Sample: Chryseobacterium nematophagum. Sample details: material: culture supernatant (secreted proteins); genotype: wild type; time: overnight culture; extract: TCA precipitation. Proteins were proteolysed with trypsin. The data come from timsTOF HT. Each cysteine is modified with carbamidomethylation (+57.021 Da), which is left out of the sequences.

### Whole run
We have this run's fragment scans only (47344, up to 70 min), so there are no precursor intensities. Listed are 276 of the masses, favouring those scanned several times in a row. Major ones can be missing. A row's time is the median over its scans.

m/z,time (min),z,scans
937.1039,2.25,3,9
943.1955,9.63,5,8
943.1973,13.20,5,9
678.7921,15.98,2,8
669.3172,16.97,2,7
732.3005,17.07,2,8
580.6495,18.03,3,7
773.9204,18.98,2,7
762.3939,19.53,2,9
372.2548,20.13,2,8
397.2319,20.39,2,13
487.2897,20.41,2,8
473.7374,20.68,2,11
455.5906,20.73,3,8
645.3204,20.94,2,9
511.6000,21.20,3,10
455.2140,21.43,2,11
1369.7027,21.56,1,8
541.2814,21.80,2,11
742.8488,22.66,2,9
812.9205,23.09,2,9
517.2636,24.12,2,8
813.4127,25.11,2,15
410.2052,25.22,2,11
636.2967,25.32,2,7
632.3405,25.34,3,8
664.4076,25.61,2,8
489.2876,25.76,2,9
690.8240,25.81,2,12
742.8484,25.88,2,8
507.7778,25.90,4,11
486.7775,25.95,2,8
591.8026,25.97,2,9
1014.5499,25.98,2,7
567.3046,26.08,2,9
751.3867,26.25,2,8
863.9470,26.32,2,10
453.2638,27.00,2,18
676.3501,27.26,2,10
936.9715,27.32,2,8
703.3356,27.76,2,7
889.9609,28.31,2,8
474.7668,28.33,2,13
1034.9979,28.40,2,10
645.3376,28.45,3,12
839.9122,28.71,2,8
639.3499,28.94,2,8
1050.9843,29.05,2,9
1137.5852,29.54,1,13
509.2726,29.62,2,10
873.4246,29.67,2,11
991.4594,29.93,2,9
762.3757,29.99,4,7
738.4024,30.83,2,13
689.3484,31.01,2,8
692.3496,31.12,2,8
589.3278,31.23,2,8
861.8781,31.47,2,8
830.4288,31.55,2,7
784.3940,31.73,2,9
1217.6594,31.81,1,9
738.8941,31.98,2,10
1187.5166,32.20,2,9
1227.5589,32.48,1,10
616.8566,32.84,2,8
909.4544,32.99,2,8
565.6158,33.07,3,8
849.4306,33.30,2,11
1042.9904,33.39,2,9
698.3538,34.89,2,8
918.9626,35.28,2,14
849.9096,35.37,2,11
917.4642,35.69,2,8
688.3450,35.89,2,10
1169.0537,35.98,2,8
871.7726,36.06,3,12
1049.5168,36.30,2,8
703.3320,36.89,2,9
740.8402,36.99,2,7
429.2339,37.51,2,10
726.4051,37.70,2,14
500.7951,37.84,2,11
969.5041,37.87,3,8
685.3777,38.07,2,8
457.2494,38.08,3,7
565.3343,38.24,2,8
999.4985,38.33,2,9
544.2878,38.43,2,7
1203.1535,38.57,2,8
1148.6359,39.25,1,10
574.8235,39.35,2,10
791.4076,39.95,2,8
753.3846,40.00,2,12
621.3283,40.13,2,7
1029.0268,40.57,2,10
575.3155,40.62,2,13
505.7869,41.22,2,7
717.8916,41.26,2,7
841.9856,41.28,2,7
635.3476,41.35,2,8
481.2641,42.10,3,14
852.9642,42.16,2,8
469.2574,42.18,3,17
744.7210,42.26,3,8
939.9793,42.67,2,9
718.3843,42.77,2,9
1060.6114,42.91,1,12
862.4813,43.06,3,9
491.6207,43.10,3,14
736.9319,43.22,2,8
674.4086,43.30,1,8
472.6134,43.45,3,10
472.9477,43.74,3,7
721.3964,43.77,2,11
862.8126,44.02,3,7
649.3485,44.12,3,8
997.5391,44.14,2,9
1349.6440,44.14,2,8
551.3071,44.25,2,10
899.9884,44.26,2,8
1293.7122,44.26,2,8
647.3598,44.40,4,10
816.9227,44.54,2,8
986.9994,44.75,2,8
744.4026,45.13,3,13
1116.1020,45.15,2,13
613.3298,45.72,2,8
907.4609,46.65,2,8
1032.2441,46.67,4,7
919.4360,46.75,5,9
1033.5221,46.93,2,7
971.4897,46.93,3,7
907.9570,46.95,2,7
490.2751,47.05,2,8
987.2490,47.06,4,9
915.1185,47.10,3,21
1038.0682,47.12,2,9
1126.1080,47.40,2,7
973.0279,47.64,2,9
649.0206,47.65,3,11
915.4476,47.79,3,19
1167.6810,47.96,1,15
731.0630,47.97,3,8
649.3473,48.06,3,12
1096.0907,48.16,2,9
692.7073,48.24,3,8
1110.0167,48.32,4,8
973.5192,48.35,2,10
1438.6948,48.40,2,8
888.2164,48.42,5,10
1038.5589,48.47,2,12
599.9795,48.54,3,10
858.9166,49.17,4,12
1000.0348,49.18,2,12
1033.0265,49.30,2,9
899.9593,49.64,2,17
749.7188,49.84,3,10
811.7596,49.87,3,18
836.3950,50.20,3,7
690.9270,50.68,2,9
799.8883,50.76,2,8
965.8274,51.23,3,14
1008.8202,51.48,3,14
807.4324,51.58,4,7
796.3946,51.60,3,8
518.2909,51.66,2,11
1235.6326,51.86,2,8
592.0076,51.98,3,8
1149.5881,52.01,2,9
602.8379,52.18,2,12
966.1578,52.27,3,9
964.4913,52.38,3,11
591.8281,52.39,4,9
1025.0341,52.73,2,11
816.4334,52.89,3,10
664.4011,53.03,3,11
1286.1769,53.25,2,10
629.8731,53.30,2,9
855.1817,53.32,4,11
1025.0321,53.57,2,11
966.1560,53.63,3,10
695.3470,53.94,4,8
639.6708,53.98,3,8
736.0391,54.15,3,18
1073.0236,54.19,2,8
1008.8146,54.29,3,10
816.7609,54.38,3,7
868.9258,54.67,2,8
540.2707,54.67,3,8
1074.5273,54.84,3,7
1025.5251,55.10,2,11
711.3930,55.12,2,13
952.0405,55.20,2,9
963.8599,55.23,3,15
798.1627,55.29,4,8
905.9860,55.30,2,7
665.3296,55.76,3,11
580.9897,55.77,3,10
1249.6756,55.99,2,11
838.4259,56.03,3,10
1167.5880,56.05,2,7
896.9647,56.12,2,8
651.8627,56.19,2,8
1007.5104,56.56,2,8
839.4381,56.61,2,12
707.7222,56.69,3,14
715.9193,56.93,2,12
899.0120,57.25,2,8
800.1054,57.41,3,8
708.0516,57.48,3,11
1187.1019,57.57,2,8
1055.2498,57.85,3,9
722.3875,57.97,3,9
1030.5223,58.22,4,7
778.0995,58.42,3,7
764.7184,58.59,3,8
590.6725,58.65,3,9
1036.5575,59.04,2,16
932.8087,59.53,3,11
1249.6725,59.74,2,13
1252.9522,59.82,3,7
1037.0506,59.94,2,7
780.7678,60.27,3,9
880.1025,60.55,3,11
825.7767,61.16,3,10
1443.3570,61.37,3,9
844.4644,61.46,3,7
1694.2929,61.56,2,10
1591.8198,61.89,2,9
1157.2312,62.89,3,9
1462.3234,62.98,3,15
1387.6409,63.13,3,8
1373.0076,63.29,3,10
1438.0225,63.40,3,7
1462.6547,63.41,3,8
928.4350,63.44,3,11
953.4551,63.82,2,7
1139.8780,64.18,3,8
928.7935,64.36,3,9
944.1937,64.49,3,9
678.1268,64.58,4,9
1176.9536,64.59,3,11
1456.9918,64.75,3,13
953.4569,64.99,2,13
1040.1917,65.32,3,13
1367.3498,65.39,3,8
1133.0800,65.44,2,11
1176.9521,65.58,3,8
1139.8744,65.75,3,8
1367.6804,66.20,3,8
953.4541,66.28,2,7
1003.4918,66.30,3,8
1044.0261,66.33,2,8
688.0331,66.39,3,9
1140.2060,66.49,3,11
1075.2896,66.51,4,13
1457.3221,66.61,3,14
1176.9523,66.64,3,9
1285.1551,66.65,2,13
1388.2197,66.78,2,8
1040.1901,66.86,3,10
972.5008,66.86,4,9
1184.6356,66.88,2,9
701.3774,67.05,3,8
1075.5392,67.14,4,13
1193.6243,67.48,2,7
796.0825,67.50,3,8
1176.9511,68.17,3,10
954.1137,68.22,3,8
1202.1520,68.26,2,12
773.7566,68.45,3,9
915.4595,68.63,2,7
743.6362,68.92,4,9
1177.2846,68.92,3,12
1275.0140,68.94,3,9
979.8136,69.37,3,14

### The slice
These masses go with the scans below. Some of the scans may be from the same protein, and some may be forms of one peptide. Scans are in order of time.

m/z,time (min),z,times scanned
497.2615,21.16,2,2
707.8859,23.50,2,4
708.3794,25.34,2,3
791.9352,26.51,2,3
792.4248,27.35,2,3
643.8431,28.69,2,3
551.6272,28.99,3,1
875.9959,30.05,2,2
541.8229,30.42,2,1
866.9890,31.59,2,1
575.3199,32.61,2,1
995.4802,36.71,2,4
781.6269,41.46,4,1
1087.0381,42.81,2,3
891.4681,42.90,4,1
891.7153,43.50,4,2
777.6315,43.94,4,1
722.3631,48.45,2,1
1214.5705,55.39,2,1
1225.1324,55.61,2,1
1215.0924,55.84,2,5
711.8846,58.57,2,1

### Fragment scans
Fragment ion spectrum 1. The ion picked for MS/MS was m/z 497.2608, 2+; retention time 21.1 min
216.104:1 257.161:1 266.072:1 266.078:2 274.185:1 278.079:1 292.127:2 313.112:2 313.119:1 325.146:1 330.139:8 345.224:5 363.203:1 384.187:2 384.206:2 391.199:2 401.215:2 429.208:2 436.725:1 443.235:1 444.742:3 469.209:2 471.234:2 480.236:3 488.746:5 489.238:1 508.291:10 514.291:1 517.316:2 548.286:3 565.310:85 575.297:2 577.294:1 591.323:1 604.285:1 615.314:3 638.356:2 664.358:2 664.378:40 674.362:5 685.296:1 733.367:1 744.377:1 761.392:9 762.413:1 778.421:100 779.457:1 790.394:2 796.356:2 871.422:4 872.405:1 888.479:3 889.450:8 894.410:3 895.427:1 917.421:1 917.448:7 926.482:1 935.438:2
First choice: SQNVGYAVR
ID confidence: 99%
Interpreted peaks:
- y7, 778.421
- y5, 565.310
- y6, 664.378
- y4, 508.291
- y7-NH3, 761.392
- y8-NH3, 889.450
- b3, 330.139
- precursor-NH3++, 488.746
- y3, 345.224
- y5-NH3, 548.286
- internal-VGYA, 391.199
- a4, 401.215
- b3-NH3, 313.112
- b4, 429.208
- b5-NH3, 469.209
- internal-GYA, 292.127
- y2-NH3, 257.161
- y2, 274.185

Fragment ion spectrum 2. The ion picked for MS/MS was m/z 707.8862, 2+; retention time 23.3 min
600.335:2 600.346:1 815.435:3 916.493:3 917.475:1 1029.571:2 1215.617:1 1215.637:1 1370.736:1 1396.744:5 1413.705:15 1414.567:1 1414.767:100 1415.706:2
First choice: KAGEITSQINTPR
ID confidence: 45%
Runners-up: KAGEITSQLNTPR 45%
The sequence fits with Ile and with Leu.
Interpreted peaks (top candidate):
- precursor, 1414.767
- y8, 916.493
- b8, 815.435
- y9, 1029.571
- b6, 600.335
- y5, 600.346
- y11, 1215.637

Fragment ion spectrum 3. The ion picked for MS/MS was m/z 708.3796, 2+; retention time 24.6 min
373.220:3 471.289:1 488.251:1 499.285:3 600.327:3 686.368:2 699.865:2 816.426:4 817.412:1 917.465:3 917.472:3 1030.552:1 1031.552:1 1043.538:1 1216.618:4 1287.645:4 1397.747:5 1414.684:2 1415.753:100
First choice: KAGEITSQLN(+0.98)TPR
ID confidence: 90%
Runners-up: KAGEITSQIN(+0.98)TPR 5%
The sequence fits with Ile and with Leu.
Interpreted peaks (top candidate):
- precursor, 1415.753
- y11, 1216.618
- y7, 816.426
- y12, 1287.645
- y3, 373.220
- b6, 600.327
- b5, 499.285
- y8, 917.465
- precursor-NH3++, 699.865
- a5, 471.289
- y9 13C, 1031.552
- y4, 488.251
- b10, 1043.538
- y9, 1030.552

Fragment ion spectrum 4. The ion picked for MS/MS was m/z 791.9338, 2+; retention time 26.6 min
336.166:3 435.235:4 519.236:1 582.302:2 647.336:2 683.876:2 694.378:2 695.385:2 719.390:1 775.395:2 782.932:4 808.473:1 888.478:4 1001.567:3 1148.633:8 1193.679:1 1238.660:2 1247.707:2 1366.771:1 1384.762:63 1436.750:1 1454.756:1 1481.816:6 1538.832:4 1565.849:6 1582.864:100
First choice: TPHVFIIQKENEK
ID confidence: 99%
Interpreted peaks:
- precursor, 1582.864
- y11, 1384.762
- y9, 1148.633
- y12, 1481.816
- y7, 888.478
- precursor-H2O++, 782.932
- b4, 435.235
- b3, 336.166
- y8, 1001.567
- y11-H2O++, 683.876
- y10, 1247.707
- b6, 695.385
- y5, 647.336
- b5, 582.302
- y6, 775.395
- y4, 519.236
- b10, 1193.679
- b12, 1436.750
- y11-H2O, 1366.771
- b7, 808.473

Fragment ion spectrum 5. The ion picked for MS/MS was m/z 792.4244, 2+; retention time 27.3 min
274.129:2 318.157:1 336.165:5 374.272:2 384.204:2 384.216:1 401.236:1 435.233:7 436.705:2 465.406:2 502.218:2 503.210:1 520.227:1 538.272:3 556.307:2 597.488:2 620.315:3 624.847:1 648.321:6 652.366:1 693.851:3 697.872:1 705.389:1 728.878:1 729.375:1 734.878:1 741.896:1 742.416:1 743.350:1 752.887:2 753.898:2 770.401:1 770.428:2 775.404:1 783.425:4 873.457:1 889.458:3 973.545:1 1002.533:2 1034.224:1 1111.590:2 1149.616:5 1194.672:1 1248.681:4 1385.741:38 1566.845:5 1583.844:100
Compared with scan 4, this peptide measures about 0.98 Da heavier. Shared peaks include that scan's b3 and b4. Shifted by that mass: that scan's y4 to 520.227, y5 to 648.321, y7 to 889.458, y8 to 1002.533, y9 to 1149.616.
First choice: TPHVFIIQKEN(+0.98)EK
ID confidence: 80%
Interpreted peaks:
- precursor, 1583.844
- y11, 1385.741
- b4, 435.233
- y5, 648.321
- y9, 1149.616
- b3, 336.165
- y10, 1248.681
- precursor-H2O++, 783.425
- y7, 889.458
- internal-HVF, 384.204
- y4-H2O, 502.218
- y8, 1002.533
- y10++, 624.847
- y12++, 741.896
- y4, 520.227
- b3-H2O, 318.157

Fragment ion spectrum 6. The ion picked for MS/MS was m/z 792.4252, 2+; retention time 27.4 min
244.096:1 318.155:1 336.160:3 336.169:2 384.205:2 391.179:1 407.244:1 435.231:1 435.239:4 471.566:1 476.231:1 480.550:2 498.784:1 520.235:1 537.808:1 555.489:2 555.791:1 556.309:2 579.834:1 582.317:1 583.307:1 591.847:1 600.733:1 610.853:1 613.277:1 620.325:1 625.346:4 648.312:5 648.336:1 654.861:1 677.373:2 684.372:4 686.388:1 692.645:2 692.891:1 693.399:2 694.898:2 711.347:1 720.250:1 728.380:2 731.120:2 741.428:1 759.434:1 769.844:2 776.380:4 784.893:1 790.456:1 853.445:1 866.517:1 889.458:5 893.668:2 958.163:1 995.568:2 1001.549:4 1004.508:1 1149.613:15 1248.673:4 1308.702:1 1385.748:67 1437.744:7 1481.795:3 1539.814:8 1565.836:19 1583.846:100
Compared with scan 4, the neutral mass is about 0.98 Da heavier. The peaks in common include that scan's b3 and b4. Moved by the same mass: scan 4's b12 to 1437.744, y5 to 648.312, y6 to 776.380, y7 to 889.458, y9 to 1149.613.
First choice: TPHVFIIQKEN(+0.98)EK
ID confidence: 95%
Interpreted peaks:
- precursor, 1583.846
- y11, 1385.748
- y9, 1149.613
- b12, 1437.744
- y5, 648.312
- y7, 889.458
- y6, 776.380
- y10, 1248.673
- y11-H2O++, 684.372
- b4, 435.239
- b3, 336.169
- b6-H2O, 677.373
- internal-HVF, 384.205
- y3, 391.179
- b11, 1308.702
- b11++, 654.861
- b7-H2O, 790.456
- a4, 407.244
- y4, 520.235
- b3-H2O, 318.155

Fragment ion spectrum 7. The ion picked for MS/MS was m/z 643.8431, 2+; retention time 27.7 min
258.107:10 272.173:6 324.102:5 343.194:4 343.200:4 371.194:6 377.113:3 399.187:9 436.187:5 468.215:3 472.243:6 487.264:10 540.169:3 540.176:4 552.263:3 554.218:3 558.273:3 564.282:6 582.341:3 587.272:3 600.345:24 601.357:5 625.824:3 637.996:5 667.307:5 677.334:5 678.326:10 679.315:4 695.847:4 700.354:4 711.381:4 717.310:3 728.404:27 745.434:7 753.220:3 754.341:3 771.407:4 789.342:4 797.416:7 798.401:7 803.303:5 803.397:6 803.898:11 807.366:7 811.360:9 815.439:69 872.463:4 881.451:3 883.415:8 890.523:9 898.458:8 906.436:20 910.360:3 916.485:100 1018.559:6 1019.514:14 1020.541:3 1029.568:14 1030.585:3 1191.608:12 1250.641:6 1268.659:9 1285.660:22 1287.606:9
First choice: AGEITSQINTPR
ID confidence: 50%
Runners-up: AGEITSQLNTPR 50%
The sequence fits with Ile and with Leu.
Interpreted peaks (top candidate):
- y8, 916.485
- y7, 815.439
- y6, 728.404
- y5, 600.345
- y9, 1029.568
- y4, 487.264
- b3, 258.107
- y8-H2O, 898.458
- y7-NH3, 798.401
- y7-H2O, 797.416
- b5, 472.243
- b4, 371.194
- y2, 272.173
- a4, 343.200
- y6-NH3, 711.381
- y5-H2O, 582.341

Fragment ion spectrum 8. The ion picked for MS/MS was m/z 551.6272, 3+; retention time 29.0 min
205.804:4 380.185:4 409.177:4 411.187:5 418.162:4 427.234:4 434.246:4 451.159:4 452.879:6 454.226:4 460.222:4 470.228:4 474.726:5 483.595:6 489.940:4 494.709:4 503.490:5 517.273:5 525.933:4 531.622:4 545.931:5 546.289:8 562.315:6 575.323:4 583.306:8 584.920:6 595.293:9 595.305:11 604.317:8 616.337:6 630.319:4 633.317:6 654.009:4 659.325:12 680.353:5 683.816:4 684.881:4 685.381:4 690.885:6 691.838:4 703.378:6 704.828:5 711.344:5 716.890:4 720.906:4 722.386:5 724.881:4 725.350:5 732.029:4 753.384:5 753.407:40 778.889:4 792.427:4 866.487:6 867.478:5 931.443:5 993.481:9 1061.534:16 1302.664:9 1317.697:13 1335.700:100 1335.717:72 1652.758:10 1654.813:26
First choice: FGLPDEKIHNNIQK
ID confidence: 90%
Interpreted peaks:
- y11, 1335.700
- y6, 753.407
- y11-H2O, 1317.697
- internal-PDEKI, 583.306
- y5, 616.337
- b11++, 633.317
- y9++, 562.315
- y7, 866.487
- internal-PDEK, 470.228

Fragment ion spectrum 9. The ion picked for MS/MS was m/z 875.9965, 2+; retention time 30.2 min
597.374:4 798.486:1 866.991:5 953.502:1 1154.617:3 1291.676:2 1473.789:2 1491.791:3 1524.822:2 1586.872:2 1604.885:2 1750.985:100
First choice: LLNSITRPGSDHVTLK
ID confidence: 90%
Interpreted peaks:
- precursor, 1750.985
- precursor-H2O++, 866.991
- y5, 597.374
- b11, 1154.617
- b14, 1491.791
- b15-H2O, 1586.872
- b12, 1291.676
- b15, 1604.885
- b14-H2O, 1473.789
- y14, 1524.822
- y9, 953.502
- b7, 798.486

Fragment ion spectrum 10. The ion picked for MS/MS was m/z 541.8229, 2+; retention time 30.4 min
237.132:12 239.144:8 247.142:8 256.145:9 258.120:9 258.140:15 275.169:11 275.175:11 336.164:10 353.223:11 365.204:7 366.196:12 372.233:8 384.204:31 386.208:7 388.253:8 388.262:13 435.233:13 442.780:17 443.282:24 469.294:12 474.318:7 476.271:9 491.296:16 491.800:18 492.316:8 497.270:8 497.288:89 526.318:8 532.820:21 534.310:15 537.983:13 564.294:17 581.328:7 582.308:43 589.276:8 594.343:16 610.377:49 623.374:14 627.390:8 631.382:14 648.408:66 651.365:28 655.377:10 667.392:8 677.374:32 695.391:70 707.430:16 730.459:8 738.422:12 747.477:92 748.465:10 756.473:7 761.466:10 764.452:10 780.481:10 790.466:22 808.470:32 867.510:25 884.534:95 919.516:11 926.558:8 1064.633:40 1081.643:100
Relative to scan 4, the neutral mass is about 500.22 Da lighter. The peaks in common include that scan's b3, b4, b5, b6 and b7. Shifted by that mass: scan 4's y6 to 275.169 (y2 here), y7 to 388.253 (y3 here), y9 to 648.408 (y5 here), y10 to 747.477 (y6 here), y11 to 884.534 (y7 here).
First choice: TPHVFIIQK
ID confidence: 99%
Interpreted peaks:
- y7, 884.534
- y6, 747.477
- internal-HVFI, 497.288
- b6, 695.391
- y5, 648.408
- b5, 582.308
- b6-H2O, 677.374
- b7, 808.470
- internal-HVF, 384.204
- y7-NH3, 867.510
- b7-H2O, 790.466
- precursor-H2O++, 532.820
- y8++ 13C, 491.800
- y7++, 442.780
- b5-H2O, 564.294
- y8++, 491.296
- internal-PHVFI, 594.343
- y2-NH3, 258.140
- y5-NH3, 631.382
- b4, 435.233
- internal-HV, 237.132
- b8-NH3, 919.516
- y2, 275.169
- a7, 780.481
- b3, 336.164
- internal-VF, 247.142
- a6, 667.392
- y6-NH3, 730.459
- y3, 388.253

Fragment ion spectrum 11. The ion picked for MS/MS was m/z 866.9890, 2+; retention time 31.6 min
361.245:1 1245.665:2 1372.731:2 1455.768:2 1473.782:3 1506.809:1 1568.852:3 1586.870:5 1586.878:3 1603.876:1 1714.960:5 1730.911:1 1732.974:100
First choice: LLNSIT(-18.01)RPGSDHVTLK
ID confidence: 10%
Runners-up: LLNS(-18.01)ITRPGSDHVTLK 10%; LLNSITRPGS(-18.01)DHVTLK 10%; LLNSITRPGSD(-18.01)HVTLK 5%
The fragments leave the site open.
Interpreted peaks (top candidate):
- precursor, 1732.974
- b15, 1586.870
- b14, 1473.782
- b15-H2O, 1568.852
- b13, 1372.731
- b14-H2O, 1455.768
- y14, 1506.809
- y3, 361.245

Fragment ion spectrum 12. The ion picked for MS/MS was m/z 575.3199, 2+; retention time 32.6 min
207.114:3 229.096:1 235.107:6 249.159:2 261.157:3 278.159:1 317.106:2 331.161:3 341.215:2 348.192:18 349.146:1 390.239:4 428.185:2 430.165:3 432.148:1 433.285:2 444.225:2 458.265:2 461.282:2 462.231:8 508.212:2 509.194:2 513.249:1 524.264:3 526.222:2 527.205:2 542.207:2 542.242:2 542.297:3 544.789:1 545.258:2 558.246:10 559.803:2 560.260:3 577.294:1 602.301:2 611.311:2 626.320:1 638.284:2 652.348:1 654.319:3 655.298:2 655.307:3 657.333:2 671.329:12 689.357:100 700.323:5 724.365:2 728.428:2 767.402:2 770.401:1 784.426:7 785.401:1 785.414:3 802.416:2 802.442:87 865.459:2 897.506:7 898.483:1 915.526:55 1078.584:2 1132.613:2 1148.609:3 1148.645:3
First choice: AYLLLNNSNK
ID confidence: 99%
Interpreted peaks:
- y6, 689.357
- b7, 802.442
- y8, 915.526
- b3, 348.192
- y4, 462.231
- y8-H2O, 897.506
- b7-H2O, 784.426
- b2, 235.107
- internal-YLL, 390.239
- b7-NH3, 785.414
- a2, 207.114
- y3-NH3, 331.161
- internal-NNSN, 430.165
- y2, 261.157
- b4, 461.282
- y4-H2O, 444.225
- y8++, 458.265
- y9, 1078.584

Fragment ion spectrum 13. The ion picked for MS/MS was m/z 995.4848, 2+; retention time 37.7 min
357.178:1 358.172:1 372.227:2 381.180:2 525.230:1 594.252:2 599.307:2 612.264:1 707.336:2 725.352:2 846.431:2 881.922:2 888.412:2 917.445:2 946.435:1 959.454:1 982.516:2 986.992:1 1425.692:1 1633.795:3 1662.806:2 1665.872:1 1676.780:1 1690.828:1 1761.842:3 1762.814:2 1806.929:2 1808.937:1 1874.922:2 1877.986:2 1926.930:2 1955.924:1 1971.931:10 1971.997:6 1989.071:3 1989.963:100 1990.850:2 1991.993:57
First choice: NLEIENNKFYFTSENK
ID confidence: 90%
Interpreted peaks:
- precursor, 1989.963
- y13, 1633.795
- b5, 599.307
- y14++, 881.922
- y7, 888.412
- y6, 725.352
- y6-H2O, 707.336
- b3, 357.178

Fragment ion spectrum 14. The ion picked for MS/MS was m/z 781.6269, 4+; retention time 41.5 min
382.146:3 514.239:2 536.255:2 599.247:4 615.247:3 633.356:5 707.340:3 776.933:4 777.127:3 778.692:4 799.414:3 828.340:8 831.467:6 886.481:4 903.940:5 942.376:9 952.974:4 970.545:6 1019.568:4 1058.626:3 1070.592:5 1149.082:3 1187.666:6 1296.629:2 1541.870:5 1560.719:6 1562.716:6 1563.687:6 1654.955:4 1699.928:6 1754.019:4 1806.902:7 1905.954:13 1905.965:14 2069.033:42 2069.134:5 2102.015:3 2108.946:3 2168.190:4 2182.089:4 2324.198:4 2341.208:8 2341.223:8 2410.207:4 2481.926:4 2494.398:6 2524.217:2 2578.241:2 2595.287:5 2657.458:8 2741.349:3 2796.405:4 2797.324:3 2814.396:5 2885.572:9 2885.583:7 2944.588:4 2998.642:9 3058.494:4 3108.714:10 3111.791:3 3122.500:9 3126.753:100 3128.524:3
First choice: YM(+15.99)AFANNNIYVTNDKYDGEKFVSIYK
ID confidence: 90%
Interpreted peaks:
- y17, 2069.033
- y16, 1905.954
- b8, 942.376
- b7, 828.340
- y15, 1806.902
- y9, 1070.592
- y22, 2595.287
- y15++, 903.940
- y18, 2182.089
- y20, 2410.207
- precursor-H2O++++, 777.127
- b3, 382.146
- b24-NH3, 2797.324
- b5-CH4SO, 536.255
- y21, 2524.217
- y22-NH3, 2578.241

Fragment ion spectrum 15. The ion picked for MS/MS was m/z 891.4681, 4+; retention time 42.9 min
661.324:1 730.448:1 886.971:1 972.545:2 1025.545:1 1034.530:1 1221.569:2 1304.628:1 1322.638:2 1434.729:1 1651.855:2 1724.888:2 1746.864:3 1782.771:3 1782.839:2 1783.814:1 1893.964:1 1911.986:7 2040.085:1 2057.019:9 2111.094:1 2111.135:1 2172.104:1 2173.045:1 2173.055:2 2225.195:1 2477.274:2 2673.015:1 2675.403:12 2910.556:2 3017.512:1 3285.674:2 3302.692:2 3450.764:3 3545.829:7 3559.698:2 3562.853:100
First choice: LFDNYKDIQTTIAKPAEDKDGINGGGAAILNATK
ID confidence: 90%
Interpreted peaks:
- precursor, 3562.853
- y20, 1911.986
- b14, 1651.855
- y11, 972.545
- b22, 2477.274
- y32-NH3, 3285.674
- y32, 3302.692
- b11-NH3, 1322.638
- y29, 2910.556
- b10-NH3, 1221.569
- precursor-H2O++++, 886.971
- y20-H2O, 1893.964
- y21, 2040.085
- b11-H2O++, 661.324
- b12-H2O, 1434.729
- b29, 3017.512
- y7, 730.448
- y22, 2111.094

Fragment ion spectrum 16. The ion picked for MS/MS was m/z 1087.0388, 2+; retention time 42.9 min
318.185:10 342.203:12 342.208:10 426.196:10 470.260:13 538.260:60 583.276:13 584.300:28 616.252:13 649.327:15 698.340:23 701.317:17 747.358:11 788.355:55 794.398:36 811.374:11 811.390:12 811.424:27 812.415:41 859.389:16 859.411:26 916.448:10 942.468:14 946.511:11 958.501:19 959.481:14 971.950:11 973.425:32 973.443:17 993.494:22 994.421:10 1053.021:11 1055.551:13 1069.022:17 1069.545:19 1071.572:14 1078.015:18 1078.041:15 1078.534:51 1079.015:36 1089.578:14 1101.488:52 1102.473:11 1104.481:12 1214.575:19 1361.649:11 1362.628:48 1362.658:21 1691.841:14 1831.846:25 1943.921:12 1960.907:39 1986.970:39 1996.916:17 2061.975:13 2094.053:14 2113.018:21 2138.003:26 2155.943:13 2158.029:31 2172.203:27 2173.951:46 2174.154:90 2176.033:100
First choice: IVEAGNN(+0.98)IFIQNASYGYGNK
ID confidence: 25%
Runners-up: IVEAGNNIFIQNASYGYGNK picked at isotope +1 15%; IVEAGNNIFIQ(+0.98)NASYGYGNK 15%
Interpreted peaks (top candidate):
- y5, 538.260
- y7, 788.355
- y10, 1101.488
- precursor-NH3++, 1078.534
- b8, 812.415
- y18, 1960.907
- b8-H2O, 794.398
- b6, 584.300
- y17, 1831.846
- y11, 1214.575
- precursor-H2O++, 1078.015
- y9, 973.443
- y6, 701.317
- y8, 859.389
- b9, 959.481
- b9-NH3, 942.468
- b10-NH3, 1055.551
- b5, 470.260
- b3, 342.203
- y18-H2O++, 971.950
- y12, 1361.649
- y17++, 916.448

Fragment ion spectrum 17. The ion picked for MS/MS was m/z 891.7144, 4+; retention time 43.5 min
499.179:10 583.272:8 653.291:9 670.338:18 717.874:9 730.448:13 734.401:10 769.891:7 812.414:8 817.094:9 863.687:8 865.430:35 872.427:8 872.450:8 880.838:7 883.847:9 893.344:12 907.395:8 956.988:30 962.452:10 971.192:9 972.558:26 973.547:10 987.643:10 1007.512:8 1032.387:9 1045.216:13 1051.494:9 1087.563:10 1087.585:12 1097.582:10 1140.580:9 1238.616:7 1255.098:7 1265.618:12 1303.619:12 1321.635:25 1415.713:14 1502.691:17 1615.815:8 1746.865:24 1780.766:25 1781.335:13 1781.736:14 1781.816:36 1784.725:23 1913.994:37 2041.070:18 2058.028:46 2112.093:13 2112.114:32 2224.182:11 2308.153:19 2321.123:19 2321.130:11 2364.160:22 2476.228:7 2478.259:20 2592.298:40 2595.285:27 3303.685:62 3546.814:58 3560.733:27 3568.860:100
Against scan 15, this peptide measures about 0.99 Da heavier. Shared peaks include that scan's y7 and y11. Moved by the same mass: scan 15's y21 to 2041.070, y22 to 2112.093, y32 to 3303.685.
First choice: LFDNYKDIQTTIAKPAEDKDGIN(+0.98)GGGAAILNATK
ID confidence: 85%
Interpreted peaks:
- y32, 3303.685
- b23, 2592.298
- y20++, 956.988
- y11, 972.558
- b11-H2O, 1321.635
- b21, 2364.160
- y21, 2041.070
- b11++, 670.338
- y7, 730.448
- y22, 2112.093
- y12, 1087.563
- b12-H2O++, 717.874
- y29+++, 971.192
- b5, 653.291
- y17, 1615.815
- b10, 1238.616

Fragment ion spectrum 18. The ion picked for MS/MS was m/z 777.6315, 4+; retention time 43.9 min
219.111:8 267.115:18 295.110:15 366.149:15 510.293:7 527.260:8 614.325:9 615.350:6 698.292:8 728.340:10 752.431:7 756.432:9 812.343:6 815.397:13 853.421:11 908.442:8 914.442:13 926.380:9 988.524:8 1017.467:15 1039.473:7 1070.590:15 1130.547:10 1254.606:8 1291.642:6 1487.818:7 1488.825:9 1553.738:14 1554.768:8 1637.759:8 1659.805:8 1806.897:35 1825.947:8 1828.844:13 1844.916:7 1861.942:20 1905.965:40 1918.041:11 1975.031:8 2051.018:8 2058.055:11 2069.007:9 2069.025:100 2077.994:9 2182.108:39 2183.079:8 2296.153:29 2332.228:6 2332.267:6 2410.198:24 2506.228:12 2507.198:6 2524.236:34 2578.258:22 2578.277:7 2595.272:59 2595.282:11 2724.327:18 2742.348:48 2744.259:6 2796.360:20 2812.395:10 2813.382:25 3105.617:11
Compared with scan 14, the neutral mass is about 15.98 Da lighter. Shared peaks include scan 14's y9, y15, y16, y17, y18, y20, y21 and y22. Moved by the same mass: that scan's b7 to 812.343, b8 to 926.380.
First choice: YMAFANNNIYVTNDKYDGEKFVSIYK
ID confidence: 99%
Interpreted peaks:
- y17, 2069.025
- y22, 2595.272
- y23, 2742.348
- y16, 1905.965
- y18, 2182.108
- y15, 1806.897
- y21, 2524.236
- y19, 2296.153
- y24, 2813.382
- y20, 2410.198
- y22-NH3, 2578.258
- y24-NH3, 2796.360
- a2, 267.115
- y23-H2O, 2724.327
- b2, 295.110
- b3, 366.149
- y9, 1070.590
- y21-H2O, 2506.228
- y14++, 853.421
- b8, 926.380
- y6, 756.432
- b6, 698.292
- y17-H2O, 2051.018
- internal-AF, 219.111
- y4, 510.293
- b9, 1039.473
- b7, 812.343
- y21-NH3, 2507.198

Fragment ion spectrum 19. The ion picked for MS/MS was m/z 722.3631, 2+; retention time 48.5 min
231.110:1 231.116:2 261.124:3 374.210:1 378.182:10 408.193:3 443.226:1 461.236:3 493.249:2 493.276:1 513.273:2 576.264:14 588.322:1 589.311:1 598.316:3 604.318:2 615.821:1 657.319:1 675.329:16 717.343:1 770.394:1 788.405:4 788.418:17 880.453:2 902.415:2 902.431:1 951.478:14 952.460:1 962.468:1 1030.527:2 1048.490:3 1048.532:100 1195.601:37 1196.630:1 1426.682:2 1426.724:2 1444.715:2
First choice: FTFPYLVDEGQK
ID confidence: 99%
Interpreted peaks:
- y9, 1048.532
- y10, 1195.601
- y7, 788.418
- y6, 675.329
- y8, 951.478
- y5, 576.264
- b3-H2O, 378.182
- y4, 461.236
- internal-PY, 261.124
- internal-FPY, 408.193
- b4, 493.249
- y9-H2O, 1030.527
- y4-H2O, 443.226
- b2-H2O, 231.110
- internal-PYL, 374.210
- internal-PYLVDE, 717.343
- y6-H2O, 657.319

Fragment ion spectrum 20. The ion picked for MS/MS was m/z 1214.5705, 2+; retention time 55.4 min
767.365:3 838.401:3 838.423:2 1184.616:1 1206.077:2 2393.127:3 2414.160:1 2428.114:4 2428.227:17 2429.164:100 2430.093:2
First choice: (-17.03)-QLGGSATAGLESSM(+15.99)STLAGSFDSVR
ID confidence: 60%
Interpreted peaks:
- y7, 767.365
- y8, 838.401
- precursor-NH3++, 1206.077

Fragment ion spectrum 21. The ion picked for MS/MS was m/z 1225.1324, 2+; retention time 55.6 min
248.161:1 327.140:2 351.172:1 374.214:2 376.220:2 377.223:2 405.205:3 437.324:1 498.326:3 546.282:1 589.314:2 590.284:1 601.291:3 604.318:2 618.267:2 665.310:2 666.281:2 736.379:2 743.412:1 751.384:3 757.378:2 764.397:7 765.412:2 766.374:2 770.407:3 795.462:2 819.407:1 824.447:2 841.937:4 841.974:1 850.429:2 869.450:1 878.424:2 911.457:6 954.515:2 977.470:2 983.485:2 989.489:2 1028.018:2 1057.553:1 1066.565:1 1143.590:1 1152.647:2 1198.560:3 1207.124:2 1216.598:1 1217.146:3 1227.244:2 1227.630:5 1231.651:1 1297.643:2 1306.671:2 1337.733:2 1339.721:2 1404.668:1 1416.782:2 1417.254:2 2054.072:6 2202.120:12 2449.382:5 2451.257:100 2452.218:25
First choice: FTFPYLVDEGQKIFPQYGATK
ID confidence: 90%
Interpreted peaks:
- b19, 2202.120
- y7, 764.397
- y8, 911.457
- y18, 2054.072
- b6-H2O, 751.384
- y10, 1152.647
- y12, 1337.733
- b8, 983.485
- y4, 376.220
- y2, 248.161

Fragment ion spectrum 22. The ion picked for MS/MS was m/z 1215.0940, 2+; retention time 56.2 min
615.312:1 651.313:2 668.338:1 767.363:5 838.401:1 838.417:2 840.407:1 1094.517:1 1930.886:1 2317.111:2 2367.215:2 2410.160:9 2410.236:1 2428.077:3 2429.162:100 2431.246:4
First choice: QLGGSATAGLESSMSTLAGSFDSVR
ID confidence: 40%
Runners-up: QLGGSATAGLEASM(+15.99)STLAGSFDSVR 15%
Another sequence also explains some of the peaks.
Interpreted peaks (top candidate):
- precursor, 2429.162
- y7, 767.363
- y8, 838.401
- b7, 615.312
- y23++, 1094.517
- b8-H2O, 668.338

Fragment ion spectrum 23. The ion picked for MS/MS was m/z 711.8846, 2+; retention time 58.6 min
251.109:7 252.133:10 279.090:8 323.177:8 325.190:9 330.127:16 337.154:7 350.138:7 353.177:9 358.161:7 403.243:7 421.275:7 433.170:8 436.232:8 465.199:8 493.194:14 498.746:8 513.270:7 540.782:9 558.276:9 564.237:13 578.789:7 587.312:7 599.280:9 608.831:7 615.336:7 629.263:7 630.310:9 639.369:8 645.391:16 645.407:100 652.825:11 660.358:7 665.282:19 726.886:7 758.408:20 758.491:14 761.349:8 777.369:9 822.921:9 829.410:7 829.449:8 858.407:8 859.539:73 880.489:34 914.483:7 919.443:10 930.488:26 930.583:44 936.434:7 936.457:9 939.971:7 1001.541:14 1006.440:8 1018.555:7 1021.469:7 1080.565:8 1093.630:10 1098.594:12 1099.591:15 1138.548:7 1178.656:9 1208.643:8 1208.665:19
First choice: N(+0.98)VDYATLPIIFR
ID confidence: 98%
Interpreted peaks:
- y5, 645.407
- y7, 859.539
- y8, 930.583
- b6, 665.282
- y10, 1208.665
- b3, 330.127
- b4, 493.194
- y6, 758.491
- b5, 564.237
- y9, 1093.630
- a4, 465.199
- b7-NH3, 761.349
- y7-H2O++, 421.275

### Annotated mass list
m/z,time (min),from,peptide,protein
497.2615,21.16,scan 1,SQNVGYAVR,Thiol-activated cytolysin (A0A3M7L8Z7)
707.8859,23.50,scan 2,KAGEITSQINTPR (I or L uncertain),YncE family protein (A0A3M7LA37)
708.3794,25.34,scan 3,KAGEITSQLN(+0.98)TPR,YncE family protein (A0A3M7LA37)
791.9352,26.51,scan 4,TPHVFIIQKENEK,Thioredoxin family protein (A0A3M7LGZ9)
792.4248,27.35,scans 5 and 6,TPHVFIIQKEN(+0.98)EK,Thioredoxin family protein (A0A3M7LGZ9)
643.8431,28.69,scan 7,AGEITSQINTPR (I or L uncertain),YncE family protein (A0A3M7LA37)
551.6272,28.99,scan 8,FGLPDEKIHNNIQK,fabH
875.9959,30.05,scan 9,LLNSITRPGSDHVTLK,Serine endopeptidase (A0A3M7LDB4)
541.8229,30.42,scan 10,TPHVFIIQK,Thioredoxin family protein (A0A3M7LGZ9)
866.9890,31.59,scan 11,LLNSIT(-18.01)RPGSDHVTLK (only a guess),"Serine endopeptidase (A0A3M7LDB4), if the peptide is right"
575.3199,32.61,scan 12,AYLLLNNSNK,YncE family protein (A0A3M7LA37)
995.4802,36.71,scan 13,NLEIENNKFYFTSENK,YncE family protein (A0A3M7LA37)
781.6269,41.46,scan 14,YM(+15.99)AFANNNIYVTNDKYDGEKFVSIYK,YncE family protein (A0A3M7LA37)
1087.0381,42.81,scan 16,IVEAGNN(+0.98)IFIQNASYGYGNK (only a guess),"YncE family protein (A0A3M7LA37), if the peptide is right"
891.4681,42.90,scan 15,LFDNYKDIQTTIAKPAEDKDGINGGGAAILNATK,Thiol-activated cytolysin (A0A3M7L8Z7)
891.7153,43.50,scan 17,LFDNYKDIQTTIAKPAEDKDGIN(+0.98)GGGAAILNATK,Thiol-activated cytolysin (A0A3M7L8Z7)
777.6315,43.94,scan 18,YMAFANNNIYVTNDKYDGEKFVSIYK,YncE family protein (A0A3M7LA37)
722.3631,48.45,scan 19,FTFPYLVDEGQK,Thioredoxin family protein (A0A3M7LGZ9)
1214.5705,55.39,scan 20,(-17.03)-QLGGSATAGLESSM(+15.99)STLAGSFDSVR (uncertain),"Thiol-activated cytolysin (A0A3M7L8Z7), if the peptide is right"
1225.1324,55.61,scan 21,FTFPYLVDEGQKIFPQYGATK,Thioredoxin family protein (A0A3M7LGZ9)
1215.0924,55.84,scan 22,QLGGSATAGLESSMSTLAGSFDSVR (only a guess),"Thiol-activated cytolysin (A0A3M7L8Z7), if the peptide is right"
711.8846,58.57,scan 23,N(+0.98)VDYATLPIIFR,Thiol-activated cytolysin (A0A3M7L8Z7)

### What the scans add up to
- Scans 1, 15, 17 and 23: 3 peptides of Thiol-activated cytolysin (D1631_06400, A0A3M7L8Z7). These scans cover residues 398-409, 479-487 and 490-523 of its 537 residues. Scans 20 and 22 may belong here too.
- Scans 2, 3, 7, 12, 13, 14 and 18: 6 peptides of YncE family protein (D1632_07235, A0A3M7LA37). These scans cover residues 90-99, 110-148 and 253-268 of its 346 residues. Scan 16 may belong here too.
- Scans 4, 6, 10, 19 and 21: 4 peptides of Thioredoxin family protein (D1632_02510, A0A3M7LGZ9). These scans cover residues 132-165 of its 218 residues. Scan 5 may belong here too.